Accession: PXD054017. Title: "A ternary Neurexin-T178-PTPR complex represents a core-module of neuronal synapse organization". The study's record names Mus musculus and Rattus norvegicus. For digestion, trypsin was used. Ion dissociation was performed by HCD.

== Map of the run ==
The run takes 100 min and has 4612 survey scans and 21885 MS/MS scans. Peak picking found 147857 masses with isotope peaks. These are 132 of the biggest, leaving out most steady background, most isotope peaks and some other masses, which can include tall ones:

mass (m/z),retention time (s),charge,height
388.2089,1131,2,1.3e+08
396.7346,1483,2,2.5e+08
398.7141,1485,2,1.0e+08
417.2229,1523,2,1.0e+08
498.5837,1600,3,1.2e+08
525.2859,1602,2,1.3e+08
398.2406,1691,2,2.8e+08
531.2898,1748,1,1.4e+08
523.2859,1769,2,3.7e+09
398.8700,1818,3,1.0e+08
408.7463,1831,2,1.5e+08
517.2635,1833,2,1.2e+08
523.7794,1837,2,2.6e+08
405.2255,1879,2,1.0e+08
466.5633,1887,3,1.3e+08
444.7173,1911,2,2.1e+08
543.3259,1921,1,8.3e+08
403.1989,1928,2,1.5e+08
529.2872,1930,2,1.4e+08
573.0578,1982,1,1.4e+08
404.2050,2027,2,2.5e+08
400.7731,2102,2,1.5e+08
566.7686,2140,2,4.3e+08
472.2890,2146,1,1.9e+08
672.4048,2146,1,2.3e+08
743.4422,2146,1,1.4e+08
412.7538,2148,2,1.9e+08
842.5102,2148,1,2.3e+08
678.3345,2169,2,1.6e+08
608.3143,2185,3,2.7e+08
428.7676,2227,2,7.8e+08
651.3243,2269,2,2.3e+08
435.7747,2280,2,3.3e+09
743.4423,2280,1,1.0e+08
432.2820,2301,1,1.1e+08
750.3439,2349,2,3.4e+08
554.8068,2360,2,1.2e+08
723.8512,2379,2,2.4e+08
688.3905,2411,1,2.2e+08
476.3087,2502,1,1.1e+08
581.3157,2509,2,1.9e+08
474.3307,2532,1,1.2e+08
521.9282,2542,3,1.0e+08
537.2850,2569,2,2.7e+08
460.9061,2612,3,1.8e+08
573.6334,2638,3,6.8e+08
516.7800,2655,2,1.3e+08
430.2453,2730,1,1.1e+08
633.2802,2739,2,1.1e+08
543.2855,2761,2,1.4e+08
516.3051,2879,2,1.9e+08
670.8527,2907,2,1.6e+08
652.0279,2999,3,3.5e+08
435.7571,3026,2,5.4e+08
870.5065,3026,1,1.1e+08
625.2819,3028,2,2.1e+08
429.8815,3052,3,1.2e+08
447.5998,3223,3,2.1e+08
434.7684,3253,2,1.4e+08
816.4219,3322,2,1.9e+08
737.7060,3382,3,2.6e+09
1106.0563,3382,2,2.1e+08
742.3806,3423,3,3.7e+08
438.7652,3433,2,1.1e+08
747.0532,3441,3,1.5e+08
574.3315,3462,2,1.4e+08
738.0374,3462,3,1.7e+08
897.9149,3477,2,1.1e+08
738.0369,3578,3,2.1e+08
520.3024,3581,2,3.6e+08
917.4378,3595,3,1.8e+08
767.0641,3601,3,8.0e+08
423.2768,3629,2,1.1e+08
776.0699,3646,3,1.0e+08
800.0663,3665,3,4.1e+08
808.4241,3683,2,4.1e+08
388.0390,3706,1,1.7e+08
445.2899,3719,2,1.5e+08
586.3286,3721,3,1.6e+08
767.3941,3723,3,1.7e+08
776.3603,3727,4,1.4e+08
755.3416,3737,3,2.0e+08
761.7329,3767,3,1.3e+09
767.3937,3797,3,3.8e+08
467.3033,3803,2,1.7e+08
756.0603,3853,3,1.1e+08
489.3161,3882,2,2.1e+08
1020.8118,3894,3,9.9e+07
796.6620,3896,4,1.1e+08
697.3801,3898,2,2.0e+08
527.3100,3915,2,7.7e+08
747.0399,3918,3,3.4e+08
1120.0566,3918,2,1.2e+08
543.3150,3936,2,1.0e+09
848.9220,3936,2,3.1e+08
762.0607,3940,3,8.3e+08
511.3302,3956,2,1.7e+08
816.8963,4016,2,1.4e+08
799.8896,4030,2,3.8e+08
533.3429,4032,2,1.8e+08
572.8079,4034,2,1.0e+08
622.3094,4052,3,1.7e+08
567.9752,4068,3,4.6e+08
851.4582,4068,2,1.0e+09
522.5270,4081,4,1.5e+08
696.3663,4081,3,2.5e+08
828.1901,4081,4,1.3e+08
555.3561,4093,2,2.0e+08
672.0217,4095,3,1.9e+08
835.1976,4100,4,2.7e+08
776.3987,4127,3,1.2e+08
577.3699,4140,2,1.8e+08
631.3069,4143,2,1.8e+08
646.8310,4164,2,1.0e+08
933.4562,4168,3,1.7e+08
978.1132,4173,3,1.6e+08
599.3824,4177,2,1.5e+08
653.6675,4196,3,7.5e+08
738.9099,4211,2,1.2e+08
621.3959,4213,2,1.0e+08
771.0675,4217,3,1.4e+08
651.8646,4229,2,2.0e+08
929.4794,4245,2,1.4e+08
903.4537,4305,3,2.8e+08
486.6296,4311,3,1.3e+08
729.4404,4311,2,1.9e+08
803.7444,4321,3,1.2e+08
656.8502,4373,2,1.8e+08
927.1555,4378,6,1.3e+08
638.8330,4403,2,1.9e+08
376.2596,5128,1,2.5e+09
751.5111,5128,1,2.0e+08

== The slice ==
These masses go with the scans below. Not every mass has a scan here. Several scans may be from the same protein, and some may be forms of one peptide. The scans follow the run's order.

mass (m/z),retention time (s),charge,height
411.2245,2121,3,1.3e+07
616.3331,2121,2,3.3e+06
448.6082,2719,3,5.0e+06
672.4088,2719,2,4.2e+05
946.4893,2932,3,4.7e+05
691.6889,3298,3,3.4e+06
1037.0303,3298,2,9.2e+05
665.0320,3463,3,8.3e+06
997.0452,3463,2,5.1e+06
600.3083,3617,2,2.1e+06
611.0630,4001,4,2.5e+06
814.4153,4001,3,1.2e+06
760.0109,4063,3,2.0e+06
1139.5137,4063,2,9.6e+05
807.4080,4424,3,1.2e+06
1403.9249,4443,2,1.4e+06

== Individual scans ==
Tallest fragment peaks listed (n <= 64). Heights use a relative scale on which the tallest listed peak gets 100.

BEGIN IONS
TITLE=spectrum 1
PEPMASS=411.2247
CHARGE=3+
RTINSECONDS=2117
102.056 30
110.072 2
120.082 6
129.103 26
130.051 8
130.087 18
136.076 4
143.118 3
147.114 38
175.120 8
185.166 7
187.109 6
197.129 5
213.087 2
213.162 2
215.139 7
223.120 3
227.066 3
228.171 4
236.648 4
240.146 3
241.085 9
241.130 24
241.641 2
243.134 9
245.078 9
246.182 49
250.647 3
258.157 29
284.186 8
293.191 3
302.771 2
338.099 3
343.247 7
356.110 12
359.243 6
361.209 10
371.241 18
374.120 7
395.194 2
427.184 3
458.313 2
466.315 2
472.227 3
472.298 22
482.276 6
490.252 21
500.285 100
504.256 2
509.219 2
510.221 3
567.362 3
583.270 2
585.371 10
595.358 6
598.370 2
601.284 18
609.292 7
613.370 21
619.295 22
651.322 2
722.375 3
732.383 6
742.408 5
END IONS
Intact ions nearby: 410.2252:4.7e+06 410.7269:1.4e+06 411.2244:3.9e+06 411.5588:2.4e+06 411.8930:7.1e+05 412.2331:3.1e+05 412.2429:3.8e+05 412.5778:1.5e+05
Best hit: TRLELEEDVK
Estimated confidence: secure
From: Integral membrane protein 2C (Itm2c, Q5PQL7, Rattus norvegicus)
Ions assigned:
m/z 147.11: y1
m/z 246.18: y2
m/z 361.21: y3
m/z 490.25: y4
m/z 619.30: y5
m/z 732.38: y6
m/z 258.16: b2
m/z 371.24: b3
m/z 500.29: b4
m/z 250.65: b4^2
m/z 613.37: b5
m/z 742.41: b6
m/z 129.10: y1-18
m/z 130.09: y1-17
m/z 228.17: y2-18
m/z 601.28: y5-18
m/z 240.15: b2-18
m/z 241.13: b2-17
m/z 482.28: b4-18
m/z 241.64: b4-18^2
m/z 595.36: b5-18
m/z 343.25: a3
m/z 585.37: a5
m/z 215.14: internal LE-28
m/z 227.07: internal ED-18
m/z 243.13: internal LE
m/z 245.08: internal ED
m/z 356.11: internal EED-18
m/z 374.12: internal EED
m/z 102.06: immonium E

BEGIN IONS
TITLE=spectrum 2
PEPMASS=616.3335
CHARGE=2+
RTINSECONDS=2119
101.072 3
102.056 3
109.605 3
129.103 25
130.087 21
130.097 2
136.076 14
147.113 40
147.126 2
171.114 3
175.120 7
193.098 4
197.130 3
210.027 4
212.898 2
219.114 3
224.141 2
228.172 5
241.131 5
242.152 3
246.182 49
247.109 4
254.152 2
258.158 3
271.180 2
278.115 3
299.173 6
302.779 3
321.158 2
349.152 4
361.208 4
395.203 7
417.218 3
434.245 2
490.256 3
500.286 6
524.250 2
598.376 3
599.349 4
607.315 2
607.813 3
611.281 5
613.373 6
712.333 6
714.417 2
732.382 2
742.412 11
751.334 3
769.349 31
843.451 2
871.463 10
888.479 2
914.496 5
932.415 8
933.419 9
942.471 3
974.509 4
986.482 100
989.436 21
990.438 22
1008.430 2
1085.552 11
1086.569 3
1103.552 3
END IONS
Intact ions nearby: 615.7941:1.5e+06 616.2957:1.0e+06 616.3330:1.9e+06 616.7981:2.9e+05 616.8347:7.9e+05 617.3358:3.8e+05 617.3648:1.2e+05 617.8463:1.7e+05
The same neutral mass as scan 1, at another charge and at about the same time. Recurring here: scan 1's b4, b5, b6, y1, y2, y3, y4 and y6.
Best hit: TRLELEEDVK
Estimated confidence: secure
From: Integral membrane protein 2C (Itm2c, Q5PQL7, Rattus norvegicus)
Ions assigned:
m/z 147.11: y1
m/z 246.18: y2
m/z 361.21: y3
m/z 490.26: y4
m/z 732.38: y6
m/z 974.51: y8
m/z 258.16: b2
m/z 500.29: b4
m/z 613.37: b5
m/z 742.41: b6
m/z 871.46: b7
m/z 986.48: b8
m/z 1085.55: b9
m/z 129.10: y1-18
m/z 130.09: y1-17
m/z 228.17: y2-18
m/z 241.13: b2-17
m/z 714.42: a6
m/z 607.81: precursor-17^2
m/z 102.06: immonium E

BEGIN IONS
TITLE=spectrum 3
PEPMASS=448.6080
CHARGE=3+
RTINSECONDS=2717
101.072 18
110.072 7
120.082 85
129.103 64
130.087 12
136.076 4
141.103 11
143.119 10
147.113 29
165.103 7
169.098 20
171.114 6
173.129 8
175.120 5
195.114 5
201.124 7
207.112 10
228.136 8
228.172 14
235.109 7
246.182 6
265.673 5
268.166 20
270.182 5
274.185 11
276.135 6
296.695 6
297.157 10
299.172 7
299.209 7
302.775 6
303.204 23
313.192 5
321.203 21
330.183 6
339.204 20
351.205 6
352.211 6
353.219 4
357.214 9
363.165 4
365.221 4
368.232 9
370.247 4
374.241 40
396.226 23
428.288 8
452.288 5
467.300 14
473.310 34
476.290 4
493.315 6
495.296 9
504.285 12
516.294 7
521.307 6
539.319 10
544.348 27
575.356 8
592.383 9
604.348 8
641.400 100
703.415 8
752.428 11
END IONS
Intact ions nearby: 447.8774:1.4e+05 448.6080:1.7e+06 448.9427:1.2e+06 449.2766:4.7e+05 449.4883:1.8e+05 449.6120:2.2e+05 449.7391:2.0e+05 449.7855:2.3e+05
Best hit: VKISFQPAVAGVK
Estimated confidence: secure
From: Integral membrane protein 2C (Itm2c, Q5PQL7, Rattus norvegicus)
Ions assigned:
m/z 147.11: y1
m/z 246.18: y2
m/z 303.20: y3
m/z 374.24: y4
m/z 473.31: y5
m/z 544.35: y6
m/z 641.40: y7
m/z 321.20: y7^2
m/z 228.17: b2
m/z 428.29: b4
m/z 575.36: b5
m/z 703.42: b6
m/z 352.21: b6^2
m/z 521.31: b10^2
m/z 129.10: y1-18
m/z 130.09: y1-17
m/z 357.21: y4-17
m/z 752.43: y8-17
m/z 141.10: internal PA-28
m/z 143.12: internal AV-28
m/z 169.10: internal PA
m/z 171.11: internal AV
m/z 173.13: internal IS-28
m/z 201.12: internal IS
m/z 207.11: internal SF-28
m/z 228.14: internal VAG
m/z 235.11: internal SF
m/z 268.17: internal PAV
m/z 276.14: internal FQ
m/z 297.16: internal QPA
m/z 299.17: internal AVAG
m/z 339.20: internal PAVA
m/z 363.17: internal SFQ
m/z 396.23: internal QPAV
m/z 476.29: internal KISF
m/z 495.30: internal PAVAGV
m/z 101.07: immonium Q
m/z 120.08: immonium F

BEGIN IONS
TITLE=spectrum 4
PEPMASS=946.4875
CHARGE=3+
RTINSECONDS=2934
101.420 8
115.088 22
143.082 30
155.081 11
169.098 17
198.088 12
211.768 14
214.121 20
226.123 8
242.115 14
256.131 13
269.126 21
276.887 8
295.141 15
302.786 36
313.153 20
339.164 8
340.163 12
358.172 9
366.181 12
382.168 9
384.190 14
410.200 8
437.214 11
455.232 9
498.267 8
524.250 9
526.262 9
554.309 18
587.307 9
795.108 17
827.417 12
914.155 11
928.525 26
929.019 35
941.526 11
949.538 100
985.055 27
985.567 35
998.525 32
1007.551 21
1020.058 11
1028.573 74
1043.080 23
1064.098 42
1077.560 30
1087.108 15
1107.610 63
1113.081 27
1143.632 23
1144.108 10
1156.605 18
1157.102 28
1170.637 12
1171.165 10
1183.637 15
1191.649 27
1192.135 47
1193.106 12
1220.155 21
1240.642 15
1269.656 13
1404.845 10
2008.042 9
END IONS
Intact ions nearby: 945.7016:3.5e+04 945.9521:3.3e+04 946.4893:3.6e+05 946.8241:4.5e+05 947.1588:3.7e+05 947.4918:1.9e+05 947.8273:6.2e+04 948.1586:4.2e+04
Best hit: AAASGPASASAPAAEILLT[Phospho]PAREERPPR
Estimated confidence: outside chance
From: Integral membrane protein 2C (Itm2c, Q5PQL7, Rattus norvegicus), if the peptide is right
Ions assigned:
m/z 1107.61: y9
m/z 554.31: y9^2
m/z 998.53: y17^2
m/z 1077.56: y19^2
m/z 1113.08: y20^2
m/z 1156.61: y21^2
m/z 1192.14: y22^2
m/z 1240.64: y23^2
m/z 143.08: b2
m/z 214.12: b3
m/z 358.17: b5
m/z 455.23: b6
m/z 526.26: b7
m/z 949.54: y17-98^2
m/z 985.06: y18-98^2
m/z 1028.57: y19-98^2
m/z 1064.10: y20-98^2
m/z 1191.65: y23-98^2
m/z 1220.16: y24-98^2
m/z 340.16: b5-18
m/z 437.21: b6-18
m/z 115.09: a2
m/z 498.27: a7
m/z 155.08: internal GP
m/z 169.10: internal PA
m/z 242.12: internal SGP
m/z 256.13: internal PAS
m/z 313.15: internal ASGP
m/z 1157.10: y21^2 M+1

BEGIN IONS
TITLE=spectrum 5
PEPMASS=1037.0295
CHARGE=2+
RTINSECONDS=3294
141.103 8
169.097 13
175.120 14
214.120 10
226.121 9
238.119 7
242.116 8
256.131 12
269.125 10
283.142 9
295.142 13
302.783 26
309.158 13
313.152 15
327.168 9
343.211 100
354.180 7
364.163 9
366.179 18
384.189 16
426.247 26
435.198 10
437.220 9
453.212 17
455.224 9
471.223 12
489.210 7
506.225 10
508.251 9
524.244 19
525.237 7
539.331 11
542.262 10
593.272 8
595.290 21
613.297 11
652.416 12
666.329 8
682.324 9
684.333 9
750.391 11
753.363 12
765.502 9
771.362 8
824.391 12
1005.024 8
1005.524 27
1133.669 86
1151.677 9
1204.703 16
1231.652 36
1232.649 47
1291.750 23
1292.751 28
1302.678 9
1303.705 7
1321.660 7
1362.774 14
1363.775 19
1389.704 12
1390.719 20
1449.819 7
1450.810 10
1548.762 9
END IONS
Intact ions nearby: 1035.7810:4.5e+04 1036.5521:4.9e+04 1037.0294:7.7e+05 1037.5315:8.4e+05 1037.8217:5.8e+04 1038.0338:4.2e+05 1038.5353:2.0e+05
Best hit: AAASGPASASAPAAEILLT[Phospho]PAR
Estimated confidence: secure
From: Integral membrane protein 2C (Itm2c, Q5PQL7, Rattus norvegicus)
Ions assigned:
m/z 175.12: y1
m/z 343.21: y3
m/z 750.39: y6
m/z 1231.65: y11
m/z 1302.68: y12
m/z 1389.70: y13
m/z 214.12: b3
m/z 455.22: b6
m/z 613.30: b8
m/z 684.33: b9
m/z 771.36: b10
m/z 426.25: y4-98
m/z 539.33: y5-98
m/z 652.42: y6-98
m/z 765.50: y7-98
m/z 1133.67: y11-98
m/z 1204.70: y12-98
m/z 1291.75: y13-98
m/z 1362.77: y14-98
m/z 1449.82: y15-98
m/z 283.14: b4-18
m/z 437.22: b6-18
m/z 508.25: b7-18
m/z 595.29: b8-18
m/z 666.33: b9-18
m/z 753.36: b10-18
m/z 824.39: b11-18
m/z 141.10: internal PA-28
m/z 169.10: internal PA
m/z 226.12: internal GPA
m/z 238.12: internal PAS-18
m/z 242.12: internal SGP
m/z 256.13: internal PAS
m/z 313.15: internal ASGP
m/z 327.17: internal PASA
m/z 1232.65: y11 M+1
m/z 1292.75: y13-98 M+1
m/z 1363.78: y14-98 M+1
m/z 1390.72: y13 M+1
m/z 1450.81: y15-98 M+1

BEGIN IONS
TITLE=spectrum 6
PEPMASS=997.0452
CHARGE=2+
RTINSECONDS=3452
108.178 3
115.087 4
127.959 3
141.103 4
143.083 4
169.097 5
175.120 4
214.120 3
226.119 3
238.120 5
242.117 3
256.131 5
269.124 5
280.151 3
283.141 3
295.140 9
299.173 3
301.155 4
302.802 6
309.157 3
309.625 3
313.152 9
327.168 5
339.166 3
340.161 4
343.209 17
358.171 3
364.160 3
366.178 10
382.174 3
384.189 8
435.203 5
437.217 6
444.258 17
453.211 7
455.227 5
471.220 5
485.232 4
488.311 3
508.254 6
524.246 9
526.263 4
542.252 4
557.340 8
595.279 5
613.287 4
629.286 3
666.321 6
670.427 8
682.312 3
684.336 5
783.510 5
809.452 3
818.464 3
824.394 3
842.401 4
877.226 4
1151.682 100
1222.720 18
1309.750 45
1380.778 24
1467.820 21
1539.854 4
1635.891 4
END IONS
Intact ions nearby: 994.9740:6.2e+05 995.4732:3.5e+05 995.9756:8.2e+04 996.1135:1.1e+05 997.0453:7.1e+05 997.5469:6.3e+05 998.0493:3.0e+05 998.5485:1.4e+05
Relative to scan 5, the neutral mass is about 79.97 Da lighter. Recurring here: scan 5's b3, b6, b8, b9, y1 and y3. Shifted by that mass: scan 5's y6 to 670.43, y11 to 1151.68, y12 to 1222.72, y13 to 1309.75.
Best hit: AAASGPASASAPAAEILLTPAR
Estimated confidence: secure
From: Integral membrane protein 2C (Itm2c, Q5PQL7, Rattus norvegicus)
Ions assigned:
m/z 175.12: y1
m/z 343.21: y3
m/z 444.26: y4
m/z 557.34: y5
m/z 670.43: y6
m/z 783.51: y7
m/z 1151.68: y11
m/z 1222.72: y12
m/z 1309.75: y13
m/z 1380.78: y14
m/z 1467.82: y15
m/z 1635.89: y17
m/z 818.46: y17^2
m/z 143.08: b2
m/z 214.12: b3
m/z 301.16: b4
m/z 358.17: b5
m/z 455.23: b6
m/z 526.26: b7
m/z 613.29: b8
m/z 684.34: b9
m/z 842.40: b11
m/z 809.45: y17-18^2
m/z 283.14: b4-18
m/z 340.16: b5-18
m/z 437.22: b6-18
m/z 508.25: b7-18
m/z 595.28: b8-18
m/z 666.32: b9-18
m/z 824.39: b11-18
m/z 115.09: a2
m/z 141.10: internal PA-28
m/z 169.10: internal PA
m/z 226.12: internal GPA
m/z 238.12: internal PAS-18
m/z 256.13: internal PAS
m/z 313.15: internal ASGP
m/z 327.17: internal PASA

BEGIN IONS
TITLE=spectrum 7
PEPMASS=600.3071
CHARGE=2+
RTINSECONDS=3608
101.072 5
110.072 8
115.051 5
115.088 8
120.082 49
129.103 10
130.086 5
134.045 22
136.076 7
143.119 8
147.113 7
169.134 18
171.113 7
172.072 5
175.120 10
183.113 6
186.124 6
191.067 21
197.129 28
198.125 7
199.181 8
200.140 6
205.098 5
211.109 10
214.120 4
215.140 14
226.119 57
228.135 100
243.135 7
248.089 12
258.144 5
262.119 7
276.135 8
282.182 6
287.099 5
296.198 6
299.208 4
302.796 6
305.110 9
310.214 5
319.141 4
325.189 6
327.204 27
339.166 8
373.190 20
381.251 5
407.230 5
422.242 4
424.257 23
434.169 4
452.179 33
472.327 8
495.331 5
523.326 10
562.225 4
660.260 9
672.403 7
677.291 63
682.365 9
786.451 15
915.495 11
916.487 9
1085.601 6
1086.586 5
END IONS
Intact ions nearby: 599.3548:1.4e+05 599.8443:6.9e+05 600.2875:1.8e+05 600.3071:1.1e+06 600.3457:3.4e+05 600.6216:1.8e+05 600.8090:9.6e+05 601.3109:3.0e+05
Best hit: INVPVPQFGGGD
Estimated confidence: secure
From: Integral membrane protein 2C (Itm2c, Q5PQL7, Rattus norvegicus)
Ions assigned:
m/z 134.05: y1
m/z 191.07: y2
m/z 248.09: y3
m/z 305.11: y4
m/z 452.18: y5
m/z 677.29: y7
m/z 228.14: b2
m/z 327.20: b3
m/z 424.26: b4
m/z 523.33: b5
m/z 287.10: y4-18
m/z 434.17: y5-18
m/z 562.23: y6-18
m/z 660.26: y7-17
m/z 211.11: b2-17
m/z 407.23: b4-17
m/z 200.14: a2
m/z 299.21: a3
m/z 495.33: a5
m/z 115.05: internal GG
m/z 169.13: internal VP-28
m/z 172.07: internal GGG
m/z 186.12: internal NV-28
m/z 197.13: internal VP
m/z 198.13: internal PQ-28
m/z 205.10: internal FG
m/z 214.12: internal NV
m/z 226.12: internal PQ
m/z 262.12: internal FGG
m/z 276.14: internal QF
m/z 296.20: internal VPV
m/z 319.14: internal FGGG
m/z 325.19: internal VPQ
m/z 373.19: internal PQF
m/z 422.24: internal PVPQ
m/z 101.07: immonium Q
m/z 120.08: immonium F

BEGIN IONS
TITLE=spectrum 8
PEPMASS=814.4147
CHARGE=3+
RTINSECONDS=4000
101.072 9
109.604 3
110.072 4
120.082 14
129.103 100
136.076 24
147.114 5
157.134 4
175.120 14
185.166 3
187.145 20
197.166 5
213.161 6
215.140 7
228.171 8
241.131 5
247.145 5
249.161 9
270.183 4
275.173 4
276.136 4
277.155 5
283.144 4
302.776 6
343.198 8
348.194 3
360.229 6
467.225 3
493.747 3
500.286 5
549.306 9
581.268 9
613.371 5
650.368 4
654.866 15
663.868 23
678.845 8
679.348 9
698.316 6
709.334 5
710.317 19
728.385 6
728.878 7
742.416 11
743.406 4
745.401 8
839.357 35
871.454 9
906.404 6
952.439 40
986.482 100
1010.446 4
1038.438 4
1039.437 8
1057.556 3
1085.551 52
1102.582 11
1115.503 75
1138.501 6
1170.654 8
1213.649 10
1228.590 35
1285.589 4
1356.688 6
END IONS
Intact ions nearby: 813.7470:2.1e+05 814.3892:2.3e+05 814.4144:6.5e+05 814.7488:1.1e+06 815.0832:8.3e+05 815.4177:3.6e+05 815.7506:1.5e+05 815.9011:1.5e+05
Against scan 2, the neutral mass is about 1209.57 Da heavier. Recurring here: scan 2's b4, b5, b6, b7, b8 and b9. Shifted by that mass: that scan's y1 to 1356.69 (y10 here).
Best hit: TRLELEEDVKIYLEENYER
Estimated confidence: secure
From: Integral membrane protein 2C (Itm2c, Q5PQL7, Rattus norvegicus)
Ions assigned:
m/z 175.12: y1
m/z 467.23: y3
m/z 581.27: y4
m/z 710.32: y5
m/z 839.36: y6
m/z 952.44: y7
m/z 1115.50: y8
m/z 1228.59: y9
m/z 1356.69: y10
m/z 678.85: y10^2
m/z 728.39: y11^2
m/z 500.29: b4
m/z 613.37: b5
m/z 742.42: b6
m/z 871.45: b7
m/z 986.48: b8
m/z 493.75: b8^2
m/z 1085.55: b9
m/z 1213.65: b10
m/z 663.87: b11^2
m/z 745.40: b12^2
m/z 241.13: b2-17
m/z 654.87: b11-18^2
m/z 1057.56: a9
m/z 228.17: internal VK
m/z 249.16: internal IY-28
m/z 277.16: internal IY
m/z 343.20: internal DVK
m/z 136.08: immonium Y
m/z 679.35: y10^2 M+1

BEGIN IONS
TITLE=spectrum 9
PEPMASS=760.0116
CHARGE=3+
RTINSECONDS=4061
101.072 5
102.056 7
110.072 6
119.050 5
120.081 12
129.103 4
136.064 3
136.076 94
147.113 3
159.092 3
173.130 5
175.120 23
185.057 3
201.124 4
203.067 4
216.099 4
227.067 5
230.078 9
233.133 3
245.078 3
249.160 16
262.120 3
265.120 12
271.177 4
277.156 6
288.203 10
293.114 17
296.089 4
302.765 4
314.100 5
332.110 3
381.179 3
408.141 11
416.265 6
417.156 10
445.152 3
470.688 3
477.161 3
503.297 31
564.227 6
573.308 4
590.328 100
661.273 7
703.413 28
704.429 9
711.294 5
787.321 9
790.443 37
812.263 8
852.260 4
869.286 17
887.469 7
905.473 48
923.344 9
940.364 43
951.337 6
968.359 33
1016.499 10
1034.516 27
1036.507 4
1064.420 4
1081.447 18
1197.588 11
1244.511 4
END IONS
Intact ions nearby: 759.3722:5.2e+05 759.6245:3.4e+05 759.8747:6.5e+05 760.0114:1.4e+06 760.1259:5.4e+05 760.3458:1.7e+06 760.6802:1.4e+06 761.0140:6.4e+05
Best hit: DNFFHC[Trioxidation]GVLYEDSLSSQIR
Estimated confidence: probable
From: Integral membrane protein 2C (Itm2c, Q5PQL7, Rattus norvegicus)
Ions assigned:
m/z 175.12: y1
m/z 288.20: y2
m/z 416.27: y3
m/z 503.30: y4
m/z 590.33: y5
m/z 703.41: y6
m/z 790.44: y7
m/z 905.47: y8
m/z 1034.52: y9
m/z 1197.59: y10
m/z 230.08: b2
m/z 661.27: b5
m/z 812.26: b6
m/z 869.29: b7
m/z 968.36: b8
m/z 1081.45: b9
m/z 1244.51: b10
m/z 271.18: y2-17
m/z 573.31: y5-17
m/z 887.47: y8-18
m/z 1016.50: y9-18
m/z 852.26: b7-17
m/z 951.34: b8-17
m/z 1064.42: b9-17
m/z 940.36: a8
m/z 173.13: internal SL-28
m/z 185.06: internal DS-18
m/z 201.12: internal SL
m/z 203.07: internal DS
m/z 216.10: internal SQ
m/z 227.07: internal ED-18
m/z 245.08: internal ED
m/z 249.16: internal LY-28
m/z 262.12: internal NF
m/z 265.12: internal YE-28
m/z 277.16: internal LY
m/z 293.11: internal YE
m/z 314.10: internal EDS-18
m/z 332.11: internal EDS
m/z 408.14: internal YED
m/z 445.15: internal HC[Trioxidation]GV
m/z 101.07: immonium Q
m/z 102.06: immonium E
m/z 110.07: immonium H
m/z 120.08: immonium F
m/z 136.08: immonium Y

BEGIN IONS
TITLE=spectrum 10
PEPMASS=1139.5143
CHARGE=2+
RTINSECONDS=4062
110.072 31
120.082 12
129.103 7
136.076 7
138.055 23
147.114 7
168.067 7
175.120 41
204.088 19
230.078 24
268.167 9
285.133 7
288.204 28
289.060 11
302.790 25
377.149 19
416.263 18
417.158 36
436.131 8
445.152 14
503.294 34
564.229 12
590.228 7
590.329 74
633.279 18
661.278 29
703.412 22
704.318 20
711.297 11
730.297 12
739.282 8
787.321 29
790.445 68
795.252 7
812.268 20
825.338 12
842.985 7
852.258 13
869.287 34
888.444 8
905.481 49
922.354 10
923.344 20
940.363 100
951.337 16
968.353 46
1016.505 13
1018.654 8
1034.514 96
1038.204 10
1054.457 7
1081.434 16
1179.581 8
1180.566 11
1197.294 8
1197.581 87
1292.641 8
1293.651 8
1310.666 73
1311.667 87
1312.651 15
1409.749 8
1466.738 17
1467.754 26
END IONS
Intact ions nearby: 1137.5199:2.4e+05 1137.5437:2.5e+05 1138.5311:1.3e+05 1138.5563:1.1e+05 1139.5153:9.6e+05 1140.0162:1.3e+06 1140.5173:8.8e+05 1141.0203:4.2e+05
The same neutral mass as scan 9, in a different charge state and at about the same time. Shared peaks include scan 9's y3, y4, y5, y6, y7, y8, y9 and y10.
Best hit: DNFFHC[Trioxidation]GVLYEDSLSSQIR
Estimated confidence: probable
From: Integral membrane protein 2C (Itm2c, Q5PQL7, Rattus norvegicus)
Ions assigned:
m/z 175.12: y1
m/z 288.20: y2
m/z 416.26: y3
m/z 503.29: y4
m/z 590.33: y5
m/z 703.41: y6
m/z 790.45: y7
m/z 905.48: y8
m/z 1034.51: y9
m/z 1197.58: y10
m/z 1310.67: y11
m/z 1409.75: y12
m/z 1466.74: y13
m/z 230.08: b2
m/z 377.15: b3
m/z 661.28: b5
m/z 812.27: b6
m/z 869.29: b7
m/z 968.35: b8
m/z 1081.43: b9
m/z 888.44: y8-17
m/z 1016.51: y9-18
m/z 1179.58: y10-18
m/z 1180.57: y10-17
m/z 1292.64: y11-18
m/z 1293.65: y11-17
m/z 795.25: b6-17
m/z 852.26: b7-17
m/z 951.34: b8-17
m/z 633.28: a5
m/z 940.36: a8
m/z 289.06: internal HC[Trioxidation]
m/z 436.13: internal FHC[Trioxidation]
m/z 445.15: internal HC[Trioxidation]GV
m/z 110.07: immonium H
m/z 120.08: immonium F
m/z 136.08: immonium Y
m/z 1311.67: y11 M+1
m/z 1467.75: y13 M+1

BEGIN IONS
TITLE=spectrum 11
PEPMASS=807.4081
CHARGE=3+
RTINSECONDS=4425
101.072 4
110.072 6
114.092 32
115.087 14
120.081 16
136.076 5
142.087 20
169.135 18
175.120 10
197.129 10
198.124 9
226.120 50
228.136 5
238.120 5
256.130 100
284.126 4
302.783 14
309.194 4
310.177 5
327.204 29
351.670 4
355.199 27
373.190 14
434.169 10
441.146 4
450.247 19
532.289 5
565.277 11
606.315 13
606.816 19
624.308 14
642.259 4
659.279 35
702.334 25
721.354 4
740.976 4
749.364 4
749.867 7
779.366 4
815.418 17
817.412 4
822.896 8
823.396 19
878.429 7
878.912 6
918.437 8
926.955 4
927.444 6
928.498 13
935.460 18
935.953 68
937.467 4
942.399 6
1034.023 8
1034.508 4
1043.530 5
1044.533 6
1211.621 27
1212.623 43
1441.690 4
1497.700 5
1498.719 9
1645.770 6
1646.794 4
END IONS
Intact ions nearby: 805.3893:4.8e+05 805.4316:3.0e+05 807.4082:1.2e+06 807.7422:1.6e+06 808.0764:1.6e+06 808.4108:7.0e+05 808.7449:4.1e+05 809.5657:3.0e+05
Best hit: [Formyl]-INVPVPQFGGGDPADIIHDFQR
Estimated confidence: probable
From: Integral membrane protein 2C (Itm2c, Q5PQL7, Rattus norvegicus)
Ions assigned:
m/z 175.12: y1
m/z 450.25: y3
m/z 565.28: y4
m/z 702.33: y5
m/z 351.67: y5^2
m/z 815.42: y6
m/z 928.50: y7
m/z 1043.53: y8
m/z 1211.62: y10
m/z 606.32: y10^2
m/z 749.36: y14^2
m/z 822.90: y15^2
m/z 142.09: b1
m/z 256.13: b2
m/z 355.20: b3
m/z 238.12: b2-18
m/z 114.09: a1
m/z 228.14: a2
m/z 327.20: a3
m/z 169.14: internal VP-28
m/z 197.13: internal VP
m/z 198.12: internal PQ-28
m/z 226.12: internal PQ
m/z 284.13: internal DPA
m/z 373.19: internal PQF
m/z 101.07: immonium Q
m/z 110.07: immonium H
m/z 120.08: immonium F
m/z 606.82: y10^2 M+1
m/z 749.87: y14^2 M+1

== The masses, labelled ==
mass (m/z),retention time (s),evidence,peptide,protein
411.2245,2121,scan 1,TRLELEEDVK,Itm2c
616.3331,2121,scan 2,TRLELEEDVK,Itm2c
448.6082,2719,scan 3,VKISFQPAVAGVK,Itm2c
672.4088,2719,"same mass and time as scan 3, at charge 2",VKISFQPAVAGVK,Itm2c
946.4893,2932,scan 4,AAASGPASASAPAAEILLT[Phospho]PAREERPPR (only a guess),"Itm2c, if the peptide is right"
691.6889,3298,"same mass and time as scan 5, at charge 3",AAASGPASASAPAAEILLT[Phospho]PAR,Itm2c
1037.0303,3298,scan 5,AAASGPASASAPAAEILLT[Phospho]PAR,Itm2c
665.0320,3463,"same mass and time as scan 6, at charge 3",AAASGPASASAPAAEILLTPAR,Itm2c
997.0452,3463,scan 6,AAASGPASASAPAAEILLTPAR,Itm2c
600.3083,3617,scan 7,INVPVPQFGGGD,Itm2c
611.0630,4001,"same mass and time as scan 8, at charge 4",TRLELEEDVKIYLEENYER,Itm2c
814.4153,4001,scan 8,TRLELEEDVKIYLEENYER,Itm2c
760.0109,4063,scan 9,DNFFHC[Trioxidation]GVLYEDSLSSQIR,Itm2c
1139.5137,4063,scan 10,DNFFHC[Trioxidation]GVLYEDSLSSQIR,Itm2c
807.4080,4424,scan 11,[Formyl]-INVPVPQFGGGDPADIIHDFQR,Itm2c
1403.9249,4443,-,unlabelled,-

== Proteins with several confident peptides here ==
- Scans 1, 2, 3, 5, 6, 7, 8, 9, 10 and 11: 7 peptides of Integral membrane protein 2C (Itm2c, Q5PQL7, Rattus norvegicus). These scans cover residues 2-14, 21-42 and 93-152 of its 269 residues. Scan 4 may belong here too.